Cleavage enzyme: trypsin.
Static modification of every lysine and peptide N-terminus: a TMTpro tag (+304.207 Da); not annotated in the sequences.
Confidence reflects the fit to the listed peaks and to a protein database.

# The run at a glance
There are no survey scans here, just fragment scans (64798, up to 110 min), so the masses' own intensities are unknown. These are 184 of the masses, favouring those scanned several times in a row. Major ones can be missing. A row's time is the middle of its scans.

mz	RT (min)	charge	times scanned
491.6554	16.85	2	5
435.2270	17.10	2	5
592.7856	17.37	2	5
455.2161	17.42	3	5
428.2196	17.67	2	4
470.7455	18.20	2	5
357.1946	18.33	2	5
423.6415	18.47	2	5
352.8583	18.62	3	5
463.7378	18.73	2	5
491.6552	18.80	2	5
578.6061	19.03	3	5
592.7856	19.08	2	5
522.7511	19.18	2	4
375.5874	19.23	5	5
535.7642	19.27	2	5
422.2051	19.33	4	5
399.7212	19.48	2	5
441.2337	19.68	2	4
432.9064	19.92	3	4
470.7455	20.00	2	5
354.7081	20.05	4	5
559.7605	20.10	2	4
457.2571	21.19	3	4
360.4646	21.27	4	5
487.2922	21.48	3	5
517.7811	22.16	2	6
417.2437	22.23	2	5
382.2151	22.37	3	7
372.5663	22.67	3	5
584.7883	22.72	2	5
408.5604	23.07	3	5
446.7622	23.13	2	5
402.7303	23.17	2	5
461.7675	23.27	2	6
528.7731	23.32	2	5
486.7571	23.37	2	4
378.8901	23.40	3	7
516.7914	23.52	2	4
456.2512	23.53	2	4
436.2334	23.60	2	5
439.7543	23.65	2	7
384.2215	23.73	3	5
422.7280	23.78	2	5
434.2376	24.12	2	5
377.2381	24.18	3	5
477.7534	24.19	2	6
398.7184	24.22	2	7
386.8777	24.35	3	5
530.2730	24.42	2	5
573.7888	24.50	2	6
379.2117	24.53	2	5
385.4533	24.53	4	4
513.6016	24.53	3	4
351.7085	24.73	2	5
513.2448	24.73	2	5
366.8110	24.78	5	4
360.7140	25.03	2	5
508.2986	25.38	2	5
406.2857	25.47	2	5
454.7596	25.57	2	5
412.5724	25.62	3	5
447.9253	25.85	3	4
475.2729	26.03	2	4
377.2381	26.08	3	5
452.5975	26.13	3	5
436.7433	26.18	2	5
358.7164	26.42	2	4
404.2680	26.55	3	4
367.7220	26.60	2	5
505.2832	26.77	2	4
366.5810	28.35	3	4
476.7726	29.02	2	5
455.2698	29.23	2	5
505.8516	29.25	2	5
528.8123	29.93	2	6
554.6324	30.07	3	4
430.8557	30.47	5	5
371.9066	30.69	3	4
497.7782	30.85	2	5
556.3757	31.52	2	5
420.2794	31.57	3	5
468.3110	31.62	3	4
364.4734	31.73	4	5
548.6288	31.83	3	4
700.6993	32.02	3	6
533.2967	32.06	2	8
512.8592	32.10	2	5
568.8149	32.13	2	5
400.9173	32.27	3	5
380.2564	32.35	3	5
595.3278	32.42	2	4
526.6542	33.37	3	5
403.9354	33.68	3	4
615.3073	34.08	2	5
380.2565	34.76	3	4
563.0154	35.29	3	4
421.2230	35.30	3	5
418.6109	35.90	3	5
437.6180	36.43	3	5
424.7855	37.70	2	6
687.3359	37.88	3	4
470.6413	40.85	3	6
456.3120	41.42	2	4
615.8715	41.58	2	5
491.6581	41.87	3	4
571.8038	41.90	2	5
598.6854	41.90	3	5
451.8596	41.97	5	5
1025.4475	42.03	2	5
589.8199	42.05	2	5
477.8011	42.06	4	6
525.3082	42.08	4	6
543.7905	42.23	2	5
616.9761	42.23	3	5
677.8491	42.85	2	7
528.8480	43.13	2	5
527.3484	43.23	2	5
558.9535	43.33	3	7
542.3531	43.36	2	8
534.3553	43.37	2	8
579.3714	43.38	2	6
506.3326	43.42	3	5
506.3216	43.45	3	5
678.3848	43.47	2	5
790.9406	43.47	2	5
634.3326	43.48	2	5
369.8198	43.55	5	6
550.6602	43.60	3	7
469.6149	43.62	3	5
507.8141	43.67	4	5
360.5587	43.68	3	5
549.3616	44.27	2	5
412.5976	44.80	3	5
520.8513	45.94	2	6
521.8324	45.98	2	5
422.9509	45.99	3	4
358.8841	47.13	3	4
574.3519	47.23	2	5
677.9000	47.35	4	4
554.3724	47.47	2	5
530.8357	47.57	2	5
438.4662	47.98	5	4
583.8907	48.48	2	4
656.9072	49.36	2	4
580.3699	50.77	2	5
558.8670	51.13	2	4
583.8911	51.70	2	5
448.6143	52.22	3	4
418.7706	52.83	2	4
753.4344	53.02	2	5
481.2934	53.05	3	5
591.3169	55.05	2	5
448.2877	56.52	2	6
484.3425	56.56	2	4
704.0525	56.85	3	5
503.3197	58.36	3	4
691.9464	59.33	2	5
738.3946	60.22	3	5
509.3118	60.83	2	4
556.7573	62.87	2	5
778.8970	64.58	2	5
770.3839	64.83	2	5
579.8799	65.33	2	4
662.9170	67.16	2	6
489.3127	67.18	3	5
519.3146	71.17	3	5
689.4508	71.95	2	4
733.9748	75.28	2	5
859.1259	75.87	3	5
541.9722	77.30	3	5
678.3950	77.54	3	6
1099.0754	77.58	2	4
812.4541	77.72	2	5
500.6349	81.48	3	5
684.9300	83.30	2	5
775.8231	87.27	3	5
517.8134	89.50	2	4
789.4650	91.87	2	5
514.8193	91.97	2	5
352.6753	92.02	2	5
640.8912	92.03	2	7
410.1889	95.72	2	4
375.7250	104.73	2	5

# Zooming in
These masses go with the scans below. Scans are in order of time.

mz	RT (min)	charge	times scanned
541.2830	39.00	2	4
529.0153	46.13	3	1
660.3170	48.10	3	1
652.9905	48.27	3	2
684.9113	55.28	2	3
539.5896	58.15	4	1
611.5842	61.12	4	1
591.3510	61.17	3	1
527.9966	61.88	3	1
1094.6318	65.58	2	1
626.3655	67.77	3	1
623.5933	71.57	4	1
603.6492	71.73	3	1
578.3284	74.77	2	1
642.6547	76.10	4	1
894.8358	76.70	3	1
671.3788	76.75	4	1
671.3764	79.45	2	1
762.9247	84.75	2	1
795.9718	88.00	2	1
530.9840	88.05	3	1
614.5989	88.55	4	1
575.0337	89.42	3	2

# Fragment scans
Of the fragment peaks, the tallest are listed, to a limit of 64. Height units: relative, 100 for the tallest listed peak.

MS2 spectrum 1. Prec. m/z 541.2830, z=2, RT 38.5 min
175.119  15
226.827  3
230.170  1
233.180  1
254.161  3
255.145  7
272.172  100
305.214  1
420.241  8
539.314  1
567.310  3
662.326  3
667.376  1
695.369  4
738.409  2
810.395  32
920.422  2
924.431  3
Annotation: no assignments
Candidates: unassigned

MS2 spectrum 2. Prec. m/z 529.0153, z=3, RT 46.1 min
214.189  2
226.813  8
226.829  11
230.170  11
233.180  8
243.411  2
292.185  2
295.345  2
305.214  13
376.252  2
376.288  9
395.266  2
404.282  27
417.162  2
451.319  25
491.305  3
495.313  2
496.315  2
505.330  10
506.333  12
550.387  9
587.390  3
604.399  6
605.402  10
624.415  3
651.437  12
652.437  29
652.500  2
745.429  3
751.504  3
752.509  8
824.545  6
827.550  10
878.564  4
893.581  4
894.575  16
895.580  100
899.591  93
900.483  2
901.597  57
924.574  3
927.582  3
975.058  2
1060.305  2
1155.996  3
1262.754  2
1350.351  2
Annotation: no assignments
Candidates: no reliable match

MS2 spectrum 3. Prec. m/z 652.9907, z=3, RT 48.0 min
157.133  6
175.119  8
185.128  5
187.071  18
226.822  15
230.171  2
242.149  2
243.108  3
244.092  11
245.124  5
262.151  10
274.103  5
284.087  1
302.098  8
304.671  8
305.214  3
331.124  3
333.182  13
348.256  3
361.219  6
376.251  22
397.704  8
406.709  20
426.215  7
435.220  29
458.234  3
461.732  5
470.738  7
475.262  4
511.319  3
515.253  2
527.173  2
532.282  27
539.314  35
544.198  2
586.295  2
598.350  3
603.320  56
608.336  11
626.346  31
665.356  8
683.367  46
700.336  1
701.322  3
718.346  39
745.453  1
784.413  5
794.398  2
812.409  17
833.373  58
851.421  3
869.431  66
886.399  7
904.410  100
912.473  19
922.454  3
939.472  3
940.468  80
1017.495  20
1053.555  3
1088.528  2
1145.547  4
Annotation:
175.119  y1 +R
262.151  y2 +S
361.219  y3 +V
475.262  y4 +N
532.282  y5 +G
603.320  y6 +A
718.346  y7 +D
833.373  y8 +D
904.410  y9 +A
1017.495  y10 +I
1088.528  y11 +A
1145.547  y12 +G
376.251  b1 +A
539.314  b2 +Y
626.346  b3 +S
683.367  b4 +G
812.409  b5 +E
869.431  b6 +G
940.468  b7 +A
1053.555  b8 +I
245.124  y2-NH3
458.234  y4-NH3
515.253  y5-NH3
586.295  y6-NH3
700.336  y7-H2O
701.322  y7-NH3
886.399  y9-H2O
608.336  b3-H2O
665.356  b4-H2O
794.398  b5-H2O
851.421  b6-H2O
922.454  b7-H2O
348.256  a1
511.319  a2
598.350  a3
784.413  a5
912.473  a7
157.133  AI-CO internal
185.128  AI internal
187.071  GE internal
242.149  GAI internal
243.108  AGN internal
244.092  GEG internal
274.103  SGE internal
302.098  ADD internal
331.124  SGEG internal
305.214  tag ion
Candidates:
#1 AYSGEGAIADDAGNVSR - very strong, 99%

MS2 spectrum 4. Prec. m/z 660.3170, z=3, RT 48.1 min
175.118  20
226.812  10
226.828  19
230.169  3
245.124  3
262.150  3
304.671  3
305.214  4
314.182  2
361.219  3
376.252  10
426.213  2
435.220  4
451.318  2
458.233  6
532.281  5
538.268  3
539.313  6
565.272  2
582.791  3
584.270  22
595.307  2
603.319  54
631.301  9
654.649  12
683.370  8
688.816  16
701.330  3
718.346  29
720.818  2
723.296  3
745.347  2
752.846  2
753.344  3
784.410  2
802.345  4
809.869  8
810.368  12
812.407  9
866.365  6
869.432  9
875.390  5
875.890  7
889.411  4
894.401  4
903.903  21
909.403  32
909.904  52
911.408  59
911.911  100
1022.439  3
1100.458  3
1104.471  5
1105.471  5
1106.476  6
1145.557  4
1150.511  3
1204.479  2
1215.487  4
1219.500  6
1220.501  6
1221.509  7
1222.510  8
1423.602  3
Against scan 3, this peptide measures about 21.98 Da heavier. Shared peaks include scan 3's b5, b6, y1, y2, y3, y5, y6 and y7.
Annotation:
175.118  y1 +R
262.150  y2 +S
361.219  y3 +V
532.281  y5 +GN
603.319  y6 +A
718.346  y7 +D
584.270  y12++
720.818  y15++ +SGE
802.345  y16++ +Y
376.252  b1 +A
539.313  b2 +Y
683.370  b4 +SG
812.407  b5 +E
869.432  b6 +G
245.124  y2-NH3
458.233  y4-NH3
1150.511  y12-NH3
1423.602  y15-NH3
784.410  a5
305.214  tag ion
Candidates:
#1 AYSGEGAIADDAGNVSR with a sodium ion in place of a proton (+21.982 Da); the site is not settled - strong, 90%

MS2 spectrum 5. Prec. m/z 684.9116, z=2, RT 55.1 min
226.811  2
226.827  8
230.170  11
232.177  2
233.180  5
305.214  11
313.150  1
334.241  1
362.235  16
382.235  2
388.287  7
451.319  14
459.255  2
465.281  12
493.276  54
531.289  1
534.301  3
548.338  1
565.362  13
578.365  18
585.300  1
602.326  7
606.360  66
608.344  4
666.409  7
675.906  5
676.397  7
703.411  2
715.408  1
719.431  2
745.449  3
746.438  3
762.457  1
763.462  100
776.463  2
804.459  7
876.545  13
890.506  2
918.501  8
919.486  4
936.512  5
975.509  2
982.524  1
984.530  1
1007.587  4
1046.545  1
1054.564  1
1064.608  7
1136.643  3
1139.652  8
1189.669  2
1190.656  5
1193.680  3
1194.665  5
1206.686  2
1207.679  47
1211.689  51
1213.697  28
Annotation:
451.319  y1 +K
565.362  y2 +N
666.409  y3 +T
763.462  y4 +P
382.235  y4++
876.545  y5 +L
1007.587  y6 +M
362.235  b1 +G
493.276  b2 +M
606.360  b3 +L
703.411  b4 +P
804.459  b5 +T
918.501  b6 +N
548.338  y2-NH3
745.449  y4-H2O
746.438  y4-NH3
334.241  a1
465.281  a2
578.365  a3
776.463  a5
890.506  a6
675.906  p-H2O++
676.397  p-NH3++
313.150  PTN internal
305.214  tag ion
Candidates:
#1 GMLPTNK - very strong, 99%

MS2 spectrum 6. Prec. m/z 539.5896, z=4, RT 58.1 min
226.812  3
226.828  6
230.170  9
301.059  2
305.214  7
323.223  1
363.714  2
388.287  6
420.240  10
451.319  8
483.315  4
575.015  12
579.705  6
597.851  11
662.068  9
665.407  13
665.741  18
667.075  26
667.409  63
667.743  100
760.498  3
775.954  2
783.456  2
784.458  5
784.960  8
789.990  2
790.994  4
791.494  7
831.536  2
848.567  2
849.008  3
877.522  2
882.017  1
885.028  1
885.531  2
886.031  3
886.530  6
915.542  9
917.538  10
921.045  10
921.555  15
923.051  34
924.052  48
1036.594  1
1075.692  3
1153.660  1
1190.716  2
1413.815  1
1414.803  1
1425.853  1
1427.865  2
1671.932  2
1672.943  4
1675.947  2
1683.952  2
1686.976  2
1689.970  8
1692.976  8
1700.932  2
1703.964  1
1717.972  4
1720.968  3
Annotation:
451.319  y1 +K
848.567  y5
1075.692  y7 +NI
1190.716  y8 +D
420.240  b1 +D
483.315  b3++ +LK
597.851  b5++ +DN
760.498  y4-NH3
831.536  y5-NH3
305.214  tag ion
Candidates:
#1 DLKDNIALGRK - strong, 90%

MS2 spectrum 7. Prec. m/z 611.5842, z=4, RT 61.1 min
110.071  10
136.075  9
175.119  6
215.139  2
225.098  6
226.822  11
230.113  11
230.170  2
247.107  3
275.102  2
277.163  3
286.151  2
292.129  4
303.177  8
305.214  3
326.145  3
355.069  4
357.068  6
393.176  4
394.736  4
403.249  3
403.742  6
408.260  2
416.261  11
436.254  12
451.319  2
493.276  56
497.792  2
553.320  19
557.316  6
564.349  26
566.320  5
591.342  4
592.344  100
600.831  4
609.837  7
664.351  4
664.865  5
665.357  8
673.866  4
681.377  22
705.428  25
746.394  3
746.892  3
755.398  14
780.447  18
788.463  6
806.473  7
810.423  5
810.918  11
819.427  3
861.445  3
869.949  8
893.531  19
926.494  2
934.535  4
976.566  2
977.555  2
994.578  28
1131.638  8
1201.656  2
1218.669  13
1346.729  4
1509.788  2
Annotation:
175.119  y1 +R
303.177  y2 +Q
416.261  y3 +I
553.320  y4 +H
277.163  y4++
681.377  y5 +Q
780.447  y6 +V
893.531  y7 +L
994.578  y8 +T
497.792  y8++
1131.638  y9 +H
566.320  y9++
1218.669  y10 +S
609.837  y10++
1346.729  y11 +Q
673.866  y11++
1509.788  y12 +Y
755.398  y12++
819.427  y13++ +Q
869.949  y14++ +T
926.494  y15++ +I
436.254  b1 +M
493.276  b2 +G
592.344  b3 +V
705.428  b4 +I
806.473  b5 +T
934.535  b6 +Q
286.151  y2-NH3
664.351  y5-NH3
976.566  y8-H2O
977.555  y8-NH3
557.316  y9-H2O++
600.831  y10-H2O++
664.865  y11-H2O++
665.357  y11-NH3++
746.394  y12-H2O++
746.892  y12-NH3++
810.423  y13-H2O++
810.918  y13-NH3++
861.445  y14-NH3++
788.463  b5-H2O
408.260  a1
564.349  a3
215.139  IT internal
225.098  SH internal
230.113  TQ internal
292.129  QY internal
326.145  SHT internal
393.176  TQY internal
110.071  immonium H
136.075  immonium Y
305.214  tag ion
Candidates:
#1 MGVITQYQSHTLVQHIQR - very strong, 99%

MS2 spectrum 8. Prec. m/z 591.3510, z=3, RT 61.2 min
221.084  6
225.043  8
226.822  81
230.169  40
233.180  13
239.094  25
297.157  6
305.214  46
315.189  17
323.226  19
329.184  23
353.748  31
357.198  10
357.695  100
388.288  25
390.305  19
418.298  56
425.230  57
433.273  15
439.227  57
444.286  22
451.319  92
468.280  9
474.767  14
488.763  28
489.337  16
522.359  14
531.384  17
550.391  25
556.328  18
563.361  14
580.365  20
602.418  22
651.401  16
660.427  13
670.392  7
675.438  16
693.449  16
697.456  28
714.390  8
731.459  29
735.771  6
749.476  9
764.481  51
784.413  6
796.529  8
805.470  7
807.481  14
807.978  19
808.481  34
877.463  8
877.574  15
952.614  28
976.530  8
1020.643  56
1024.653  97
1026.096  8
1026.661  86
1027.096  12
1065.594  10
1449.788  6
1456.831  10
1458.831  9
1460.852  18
Annotation:
451.319  y1 +K
550.391  y2 +V
697.456  y3 +F
796.529  y4 +V
670.392  y9++
433.273  b1 +Q
329.184  b3++ +SH
714.390  b4 +G
357.695  b4++
877.463  b5 +Y
439.227  b5++
976.530  b6 +V
488.763  b6++
305.214  tag ion
Candidates:
#1 QSHGYVVFVK - very strong, 99%

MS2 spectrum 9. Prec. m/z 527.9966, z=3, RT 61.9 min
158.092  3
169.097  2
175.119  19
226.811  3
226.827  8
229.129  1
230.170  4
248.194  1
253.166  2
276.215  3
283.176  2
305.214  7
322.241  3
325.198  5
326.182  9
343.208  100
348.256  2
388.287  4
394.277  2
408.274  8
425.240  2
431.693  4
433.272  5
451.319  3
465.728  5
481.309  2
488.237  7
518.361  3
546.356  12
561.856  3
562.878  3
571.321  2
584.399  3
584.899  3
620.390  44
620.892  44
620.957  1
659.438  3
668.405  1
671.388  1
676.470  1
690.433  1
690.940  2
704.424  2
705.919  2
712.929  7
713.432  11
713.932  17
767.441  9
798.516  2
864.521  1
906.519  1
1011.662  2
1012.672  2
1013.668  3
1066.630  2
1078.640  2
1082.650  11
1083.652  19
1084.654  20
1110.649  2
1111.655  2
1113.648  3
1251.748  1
Annotation:
175.119  y1 +R
343.208  y3 +PA
571.321  y5 +LD
767.441  y7 +PV
433.272  b2 +AG
546.356  b3 +I
659.438  b4 +I
408.274  b5++ +R
1011.662  b7 +PV
562.878  b8++ +L
620.390  b9++ +D
158.092  y1-NH3
229.129  y2-NH3
325.198  y3-H2O
326.182  y3-NH3
906.519  y8-NH3
798.516  b5-NH3
348.256  a1
518.361  a3
169.097  PA internal
425.240  PVLD internal
305.214  tag ion
620.892  b9++ 13C
Candidates:
#1 AGIIRPVLDPAR - very strong, 99%

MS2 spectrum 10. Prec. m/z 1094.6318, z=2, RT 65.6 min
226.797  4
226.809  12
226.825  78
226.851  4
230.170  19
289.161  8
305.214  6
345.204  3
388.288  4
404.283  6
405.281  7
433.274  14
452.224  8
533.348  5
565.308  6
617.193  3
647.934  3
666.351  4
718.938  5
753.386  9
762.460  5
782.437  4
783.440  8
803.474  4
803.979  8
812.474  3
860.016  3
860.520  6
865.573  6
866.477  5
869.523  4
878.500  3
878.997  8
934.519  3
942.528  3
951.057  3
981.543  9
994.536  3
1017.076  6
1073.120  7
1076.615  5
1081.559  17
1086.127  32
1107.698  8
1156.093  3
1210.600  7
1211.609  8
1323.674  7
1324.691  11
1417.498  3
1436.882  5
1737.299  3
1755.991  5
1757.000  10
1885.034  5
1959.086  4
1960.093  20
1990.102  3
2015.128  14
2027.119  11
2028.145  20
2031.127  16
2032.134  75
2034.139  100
Annotation:
289.161  y3 +GGR
452.224  y4 +Y
565.308  y5 +L
666.351  y6 +T
753.386  y7 +S
866.477  y8 +I
994.536  y9 +Q
1081.559  y10 +S
1210.600  y11 +E
1323.674  y12 +L
1755.991  y13 +K
878.500  y13++
433.274  b1 +Q
865.573  b2 +K
1107.698  b4 +LE
812.474  b9++
803.474  b9-H2O++
860.016  b10-H2O++
405.281  a1
1086.127  p-NH3++
305.214  tag ion
860.520  b10-H2O++ 13C
1211.609  y11 13C
1757.000  y13 13C
Candidates:
#1 QKLESQISTLYGGR - very strong, 99%

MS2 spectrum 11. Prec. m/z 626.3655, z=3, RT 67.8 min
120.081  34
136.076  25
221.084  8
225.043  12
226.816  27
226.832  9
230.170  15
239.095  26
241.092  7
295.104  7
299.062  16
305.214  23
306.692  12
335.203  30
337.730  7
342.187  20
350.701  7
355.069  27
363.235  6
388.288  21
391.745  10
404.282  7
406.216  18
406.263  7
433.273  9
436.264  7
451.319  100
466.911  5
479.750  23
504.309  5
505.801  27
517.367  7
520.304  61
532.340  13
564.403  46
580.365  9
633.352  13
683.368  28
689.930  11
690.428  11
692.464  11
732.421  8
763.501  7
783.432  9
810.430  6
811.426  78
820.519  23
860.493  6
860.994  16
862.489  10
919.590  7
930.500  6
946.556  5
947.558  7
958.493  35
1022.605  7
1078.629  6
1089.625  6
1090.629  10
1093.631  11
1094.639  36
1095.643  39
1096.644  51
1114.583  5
Annotation:
451.319  y1 +K
564.403  y2 +L
692.464  y3 +Q
763.501  y4 +A
820.519  y5 +G
919.590  y6 +V
406.263  b1 +T
520.304  b2 +N
683.368  b3 +Y
811.426  b4 +Q
958.493  b5 +F
1114.583  b7 +VG
783.432  a4
930.500  a5
120.081  immonium F
136.076  immonium Y
305.214  tag ion
Candidates:
#1 TNYQFVGAQLK - very strong, 99%

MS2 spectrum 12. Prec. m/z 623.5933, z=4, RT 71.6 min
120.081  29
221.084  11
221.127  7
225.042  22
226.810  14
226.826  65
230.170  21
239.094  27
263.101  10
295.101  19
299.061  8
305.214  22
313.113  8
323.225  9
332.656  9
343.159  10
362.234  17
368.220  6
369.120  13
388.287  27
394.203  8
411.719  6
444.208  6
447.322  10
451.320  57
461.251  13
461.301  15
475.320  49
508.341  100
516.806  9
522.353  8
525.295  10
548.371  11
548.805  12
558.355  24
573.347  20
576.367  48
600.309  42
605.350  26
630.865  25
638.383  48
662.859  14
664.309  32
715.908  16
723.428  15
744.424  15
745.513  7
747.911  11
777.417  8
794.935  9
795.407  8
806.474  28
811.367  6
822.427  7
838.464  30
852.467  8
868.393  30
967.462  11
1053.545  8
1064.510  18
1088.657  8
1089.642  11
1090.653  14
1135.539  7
Annotation:
664.309  y6
332.656  y6++
548.805  y7++ +K
605.350  y8++ +I
662.859  y9++ +D
747.911  y11++ +GL
362.234  b1 +G
475.320  b2 +I
576.367  b3 +T
723.428  b4 +F
838.464  b5 +D
1053.545  b8 +TGG
600.309  y6-CH4SO
516.806  y7-CH4SO++
573.347  y8-CH4SO++
630.865  y9-CH4SO++
558.355  b3-H2O
447.322  a2
548.371  a3
343.159  GGLD internal
120.081  immonium F
305.214  tag ion
Candidates:
#1 GITFDTGGLDIKPSSAM[Oxidation]R selected as M+1 - strong, 95%

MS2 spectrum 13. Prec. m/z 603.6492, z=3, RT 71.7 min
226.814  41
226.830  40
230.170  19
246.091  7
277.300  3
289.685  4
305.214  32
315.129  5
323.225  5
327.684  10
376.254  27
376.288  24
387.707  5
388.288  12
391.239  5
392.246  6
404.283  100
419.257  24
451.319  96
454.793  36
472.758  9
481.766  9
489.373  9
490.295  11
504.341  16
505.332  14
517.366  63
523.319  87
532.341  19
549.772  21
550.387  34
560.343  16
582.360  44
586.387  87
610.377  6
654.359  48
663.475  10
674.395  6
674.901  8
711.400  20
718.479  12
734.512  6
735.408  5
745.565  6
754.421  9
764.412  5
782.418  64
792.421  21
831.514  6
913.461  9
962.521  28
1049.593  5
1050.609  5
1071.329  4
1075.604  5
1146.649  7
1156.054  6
Annotation:
451.319  y1 +K
582.360  y2 +M
711.400  y3 +E
376.254  b1 +A
523.319  b2 +F
654.359  b3 +M
782.418  b4 +Q
913.461  b5 +M
764.412  b4-H2O
754.421  a4
315.129  NAE internal
305.214  tag ion
Candidates:
#1 AFMQMNAEMK - very strong, 99%

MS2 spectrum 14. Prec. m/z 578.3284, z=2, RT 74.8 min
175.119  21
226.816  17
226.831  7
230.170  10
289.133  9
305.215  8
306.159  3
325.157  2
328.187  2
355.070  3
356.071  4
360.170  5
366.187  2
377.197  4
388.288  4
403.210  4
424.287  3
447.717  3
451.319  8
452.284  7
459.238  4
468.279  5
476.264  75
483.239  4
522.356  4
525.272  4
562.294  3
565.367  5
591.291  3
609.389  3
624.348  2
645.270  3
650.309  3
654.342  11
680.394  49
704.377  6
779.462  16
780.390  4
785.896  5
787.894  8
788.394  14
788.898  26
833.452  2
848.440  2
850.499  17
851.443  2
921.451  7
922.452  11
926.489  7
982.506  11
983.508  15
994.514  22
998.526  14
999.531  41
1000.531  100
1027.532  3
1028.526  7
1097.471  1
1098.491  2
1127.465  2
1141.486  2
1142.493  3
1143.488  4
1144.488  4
Annotation:
175.119  y1 +R
306.159  y2 +M
377.197  y3 +A
476.264  y4 +V
591.291  y5 +D
704.377  y6 +L
452.284  b1 +F
565.367  b2 +L
680.394  b3 +D
779.462  b4 +V
850.499  b5 +A
289.133  y2-NH3
360.170  y3-NH3
459.238  y4-NH3
424.287  a1
328.187  LDV internal
305.215  tag ion
Candidates:
#1 FLDVAMR - very strong, 99%

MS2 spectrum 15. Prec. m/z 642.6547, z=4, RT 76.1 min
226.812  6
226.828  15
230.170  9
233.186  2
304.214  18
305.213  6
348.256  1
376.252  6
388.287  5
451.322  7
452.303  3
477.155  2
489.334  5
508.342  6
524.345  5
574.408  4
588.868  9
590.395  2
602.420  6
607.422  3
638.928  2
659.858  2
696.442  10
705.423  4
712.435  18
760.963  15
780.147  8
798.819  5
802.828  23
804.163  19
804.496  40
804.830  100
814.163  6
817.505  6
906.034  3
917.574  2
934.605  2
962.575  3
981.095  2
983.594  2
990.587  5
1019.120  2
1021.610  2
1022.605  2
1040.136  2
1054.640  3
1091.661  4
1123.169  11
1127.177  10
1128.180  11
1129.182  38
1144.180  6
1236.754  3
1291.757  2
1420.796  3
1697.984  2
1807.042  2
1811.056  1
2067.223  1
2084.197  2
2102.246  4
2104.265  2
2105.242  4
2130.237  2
Annotation:
451.322  y1 +K
607.422  y2 +R
304.214  y2++
934.605  y5 +VID
524.345  y6++ +I
588.868  y7++ +E
1291.757  y8 +D
1420.796  y9 +E
983.594  y11++ +LK
1040.136  y12++ +L
376.252  b1 +A
489.334  b2 +L
602.420  b3 +L
574.408  b5++ +LK
638.928  b6++ +E
696.442  b7++ +D
760.963  b8++ +E
817.505  b9++ +I
981.095  b12++ +VID
590.395  y2-NH3
705.423  y3-NH3
917.574  y5-NH3
348.256  a1
305.213  tag ion
Candidates:
#1 ALLLKEDEIVIDRK - very strong, 99%

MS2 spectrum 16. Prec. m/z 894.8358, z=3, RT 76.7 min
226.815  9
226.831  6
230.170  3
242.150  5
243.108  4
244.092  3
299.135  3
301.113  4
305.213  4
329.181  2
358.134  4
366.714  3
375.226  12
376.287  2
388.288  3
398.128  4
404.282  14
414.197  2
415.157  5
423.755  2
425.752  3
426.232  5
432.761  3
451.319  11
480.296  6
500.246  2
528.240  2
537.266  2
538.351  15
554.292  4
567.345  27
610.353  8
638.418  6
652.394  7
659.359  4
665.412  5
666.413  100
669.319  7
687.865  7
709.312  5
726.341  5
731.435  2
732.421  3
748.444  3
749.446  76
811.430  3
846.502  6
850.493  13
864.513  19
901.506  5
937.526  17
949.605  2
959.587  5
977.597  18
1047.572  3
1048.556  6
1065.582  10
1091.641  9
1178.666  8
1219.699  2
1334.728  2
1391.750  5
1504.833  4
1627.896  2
Annotation:
451.319  y1 +K
538.351  y2 +S
652.394  y3 +N
749.446  y4 +P
375.226  y4++
850.493  y5 +T
425.752  y5++
937.526  y6 +S
1065.582  y7 +Q
1178.666  y8 +I
404.282  b1 +V
567.345  b2 +Y
666.413  b3 +V
864.513  b5 +PT
977.597  b6 +L
1091.641  b7 +N
1219.699  b8 +Q
1334.728  b9 +D
1391.750  b10 +G
1504.833  b11 +I
731.435  y4-H2O
732.421  y4-NH3
366.714  y4-NH3++
1047.572  y7-H2O
1048.556  y7-NH3
846.502  b5-H2O
959.587  b6-H2O
376.287  a1
638.418  a3
949.605  a6
242.150  IQ internal
243.108  NQ internal
244.092  QD internal
299.135  PNS internal
301.113  QDG internal
329.181  TLN internal
358.134  NQD internal
414.197  QDGI internal
415.157  NQDG internal
426.232  PTLN internal
554.292  PTLNQ internal
669.319  PTLNQD internal
305.213  tag ion
Candidates:
#1 VYVPTLNQDGIIQSTPNSK - very strong, 99%

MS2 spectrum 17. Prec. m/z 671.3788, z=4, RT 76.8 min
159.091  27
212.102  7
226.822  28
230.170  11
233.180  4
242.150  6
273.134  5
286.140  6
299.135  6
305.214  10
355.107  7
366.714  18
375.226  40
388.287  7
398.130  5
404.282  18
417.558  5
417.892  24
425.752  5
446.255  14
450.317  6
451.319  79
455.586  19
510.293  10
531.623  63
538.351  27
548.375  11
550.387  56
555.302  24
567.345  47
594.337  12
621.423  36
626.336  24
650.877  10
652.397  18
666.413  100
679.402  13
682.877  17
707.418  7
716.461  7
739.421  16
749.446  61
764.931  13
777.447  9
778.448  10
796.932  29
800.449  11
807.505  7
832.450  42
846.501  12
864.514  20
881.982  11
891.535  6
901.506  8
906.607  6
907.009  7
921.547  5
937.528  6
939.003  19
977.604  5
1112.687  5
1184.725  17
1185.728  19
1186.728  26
The same neutral mass as scan 16, in a different charge state and at about the same time. The peaks in common include scan 16's b6, y1, y2, y3, y4, y4++, y5++ and y6.
Annotation:
451.319  y1 +K
538.351  y2 +S
652.397  y3 +N
749.446  y4 +P
375.226  y4++
425.752  y5++ +T
937.528  y6 +S
404.282  b1 +V
567.345  b2 +Y
666.413  b3 +V
864.514  b5 +PT
977.604  b6 +L
366.714  y4-NH3++
846.501  b5-H2O
286.140  DGI internal
299.135  PNS internal
305.214  tag ion
Candidates:
#1 VYVPTLNQDGIIQSTPNSK - very strong, 99%

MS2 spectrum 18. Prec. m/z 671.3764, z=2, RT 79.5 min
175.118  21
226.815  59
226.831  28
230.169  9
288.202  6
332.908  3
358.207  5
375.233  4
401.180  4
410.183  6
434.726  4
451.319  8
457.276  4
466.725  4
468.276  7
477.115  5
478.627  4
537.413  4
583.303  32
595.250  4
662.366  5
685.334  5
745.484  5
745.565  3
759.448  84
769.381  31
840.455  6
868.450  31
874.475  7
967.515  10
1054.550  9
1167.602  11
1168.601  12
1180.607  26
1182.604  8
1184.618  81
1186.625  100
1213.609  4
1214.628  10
Annotation:
175.118  y1 +R
288.202  y2 +L
375.233  y3 +S
759.448  y6 +WVV
874.475  y7 +D
468.276  b1 +Y
583.303  b2 +D
769.381  b3 +W
868.450  b4 +V
967.515  b5 +V
1054.550  b6 +S
358.207  y3-NH3
457.276  y4-NH3
840.455  a4
662.366  p-H2O++
401.180  DWV internal
Candidates:
#1 YDWVVSLR - very strong, 99%

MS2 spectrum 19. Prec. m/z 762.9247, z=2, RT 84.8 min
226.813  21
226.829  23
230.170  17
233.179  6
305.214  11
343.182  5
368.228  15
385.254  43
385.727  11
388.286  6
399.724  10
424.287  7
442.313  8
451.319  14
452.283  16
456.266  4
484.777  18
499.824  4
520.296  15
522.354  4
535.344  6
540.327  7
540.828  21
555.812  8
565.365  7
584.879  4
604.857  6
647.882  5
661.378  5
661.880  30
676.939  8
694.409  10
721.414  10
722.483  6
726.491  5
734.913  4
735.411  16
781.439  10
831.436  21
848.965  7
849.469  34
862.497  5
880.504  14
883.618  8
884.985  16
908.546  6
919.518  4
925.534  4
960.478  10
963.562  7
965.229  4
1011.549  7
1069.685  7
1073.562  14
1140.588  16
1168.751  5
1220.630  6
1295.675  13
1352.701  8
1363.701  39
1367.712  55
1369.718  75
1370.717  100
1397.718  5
Annotation:
385.254  y3 +PLR
831.436  y7
960.478  y8 +E
1073.562  y9 +I
452.283  b1 +F
565.365  b2 +I
694.409  b3 +E
781.439  b4 +S
880.504  b5 +V
1011.549  b6 +M
1140.588  b7 +E
368.228  y3-NH3
862.497  b5-H2O
424.287  a1
305.214  tag ion
Candidates:
#1 FIESVMEPLR - very strong, 99%

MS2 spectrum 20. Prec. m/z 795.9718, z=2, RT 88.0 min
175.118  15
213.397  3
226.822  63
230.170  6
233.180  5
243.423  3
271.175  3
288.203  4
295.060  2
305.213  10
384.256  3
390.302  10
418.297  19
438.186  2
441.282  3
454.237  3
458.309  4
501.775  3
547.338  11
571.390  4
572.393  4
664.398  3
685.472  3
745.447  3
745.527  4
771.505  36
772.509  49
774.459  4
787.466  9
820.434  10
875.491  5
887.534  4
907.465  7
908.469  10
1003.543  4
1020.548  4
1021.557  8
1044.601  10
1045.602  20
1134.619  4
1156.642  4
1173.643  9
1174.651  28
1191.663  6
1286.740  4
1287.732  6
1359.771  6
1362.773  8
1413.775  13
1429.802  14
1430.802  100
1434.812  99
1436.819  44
Annotation:
175.118  y1 +R
288.203  y2 +L
458.309  y4 +GL
571.390  y5 +L
771.505  y7 +SI
1044.601  y10 +GTD
1173.643  y11 +E
418.297  b1 +I
547.338  b2 +E
820.434  b5 +GTD
907.465  b6 +S
1020.548  b7 +I
271.175  y2-NH3
384.256  y3-NH3
441.282  y4-NH3
390.302  a1
305.213  tag ion
Candidates:
#1 IEGTDSILGLLR - very strong, 99%

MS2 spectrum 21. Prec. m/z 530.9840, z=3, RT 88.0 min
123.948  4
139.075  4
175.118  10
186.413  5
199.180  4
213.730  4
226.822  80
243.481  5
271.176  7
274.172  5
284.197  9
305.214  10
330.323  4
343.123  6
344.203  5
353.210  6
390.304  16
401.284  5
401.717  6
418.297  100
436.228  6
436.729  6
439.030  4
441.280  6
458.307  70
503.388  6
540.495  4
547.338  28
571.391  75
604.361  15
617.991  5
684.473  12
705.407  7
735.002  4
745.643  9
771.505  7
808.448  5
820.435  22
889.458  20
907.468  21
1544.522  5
The same neutral mass as scan 20, in a different charge state and at about the same time. Recurring here: that scan's b1, b2, b5, b6, y1, y4, y5 and y7.
Annotation:
175.118  y1 +R
401.284  y3 +LL
458.307  y4 +G
571.391  y5 +L
684.473  y6 +I
771.505  y7 +S
418.297  b1 +I
547.338  b2 +E
604.361  b3 +G
705.407  b4 +T
820.435  b5 +D
907.468  b6 +S
271.176  y2-NH3
441.280  y4-NH3
889.458  b6-H2O
390.304  a1
284.197  ILG internal
305.214  tag ion
Candidates:
#1 IEGTDSILGLLR - very strong, 99%

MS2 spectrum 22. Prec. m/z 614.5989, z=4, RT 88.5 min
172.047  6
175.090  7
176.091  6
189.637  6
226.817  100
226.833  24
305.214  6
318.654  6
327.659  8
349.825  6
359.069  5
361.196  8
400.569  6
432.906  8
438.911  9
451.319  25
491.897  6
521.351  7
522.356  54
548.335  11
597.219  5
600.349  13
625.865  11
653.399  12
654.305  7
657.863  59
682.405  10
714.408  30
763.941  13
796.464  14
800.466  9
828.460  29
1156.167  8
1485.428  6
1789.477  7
Annotation:
451.319  y1 +K
522.356  y2 +A
653.399  y3 +M
800.466  y4 +F
654.305  b3 +M[Oxidation]DS
600.349  b5++ +LK
657.863  b6++ +D
714.408  b7++ +L
763.941  b8++ +V
828.460  b9++ +E
548.335  KD internal
305.214  tag ion
Candidates:
#1 M[Oxidation]DSLKDLVEFMAK - very strong, 99%

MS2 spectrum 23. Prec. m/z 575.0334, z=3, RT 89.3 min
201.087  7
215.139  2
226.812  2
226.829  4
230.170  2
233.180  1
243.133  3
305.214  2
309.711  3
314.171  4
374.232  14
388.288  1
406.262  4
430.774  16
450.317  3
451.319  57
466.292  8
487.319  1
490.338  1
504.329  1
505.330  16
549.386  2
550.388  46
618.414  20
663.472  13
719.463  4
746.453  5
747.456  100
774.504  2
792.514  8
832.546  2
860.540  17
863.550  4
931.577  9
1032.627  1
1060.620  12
Annotation:
451.319  y1 +K
550.388  y2 +V
663.472  y3 +L
792.514  y4 +E
863.550  y5 +A
406.262  b1 +T
505.330  b2 +V
618.414  b3 +L
747.456  b4 +E
860.540  b5 +I
931.577  b6 +A
1060.620  b7 +E
774.504  y4-H2O
487.319  b2-H2O
719.463  a4
832.546  a5
1032.627  a7
201.087  AE internal
215.139  LE-CO internal
243.133  LE internal
314.171  EIA internal
305.214  tag ion
Candidates:
#1 TVLEIAELVK - very strong, 99%

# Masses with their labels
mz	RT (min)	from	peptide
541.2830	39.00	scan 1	unknown
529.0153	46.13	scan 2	unknown
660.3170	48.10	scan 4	AYSGEGAIADDAGNVSR + a sodium ion in place of a proton (+21.982 Da) (site open)
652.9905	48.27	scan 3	AYSGEGAIADDAGNVSR
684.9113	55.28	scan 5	GMLPTNK
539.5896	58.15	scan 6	DLKDNIALGRK
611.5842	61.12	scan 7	MGVITQYQSHTLVQHIQR
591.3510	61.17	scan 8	QSHGYVVFVK
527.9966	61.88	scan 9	AGIIRPVLDPAR
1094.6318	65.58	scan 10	QKLESQISTLYGGR
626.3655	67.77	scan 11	TNYQFVGAQLK
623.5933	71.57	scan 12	GITFDTGGLDIKPSSAM[Oxidation]R selected as M+1
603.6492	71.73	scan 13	AFMQMNAEMK
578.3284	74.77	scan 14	FLDVAMR
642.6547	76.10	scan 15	ALLLKEDEIVIDRK
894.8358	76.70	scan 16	VYVPTLNQDGIIQSTPNSK
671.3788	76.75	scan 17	VYVPTLNQDGIIQSTPNSK
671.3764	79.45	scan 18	YDWVVSLR
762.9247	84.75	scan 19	FIESVMEPLR
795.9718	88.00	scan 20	IEGTDSILGLLR
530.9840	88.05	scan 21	IEGTDSILGLLR
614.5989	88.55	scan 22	M[Oxidation]DSLKDLVEFMAK
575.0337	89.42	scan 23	TVLEIAELVK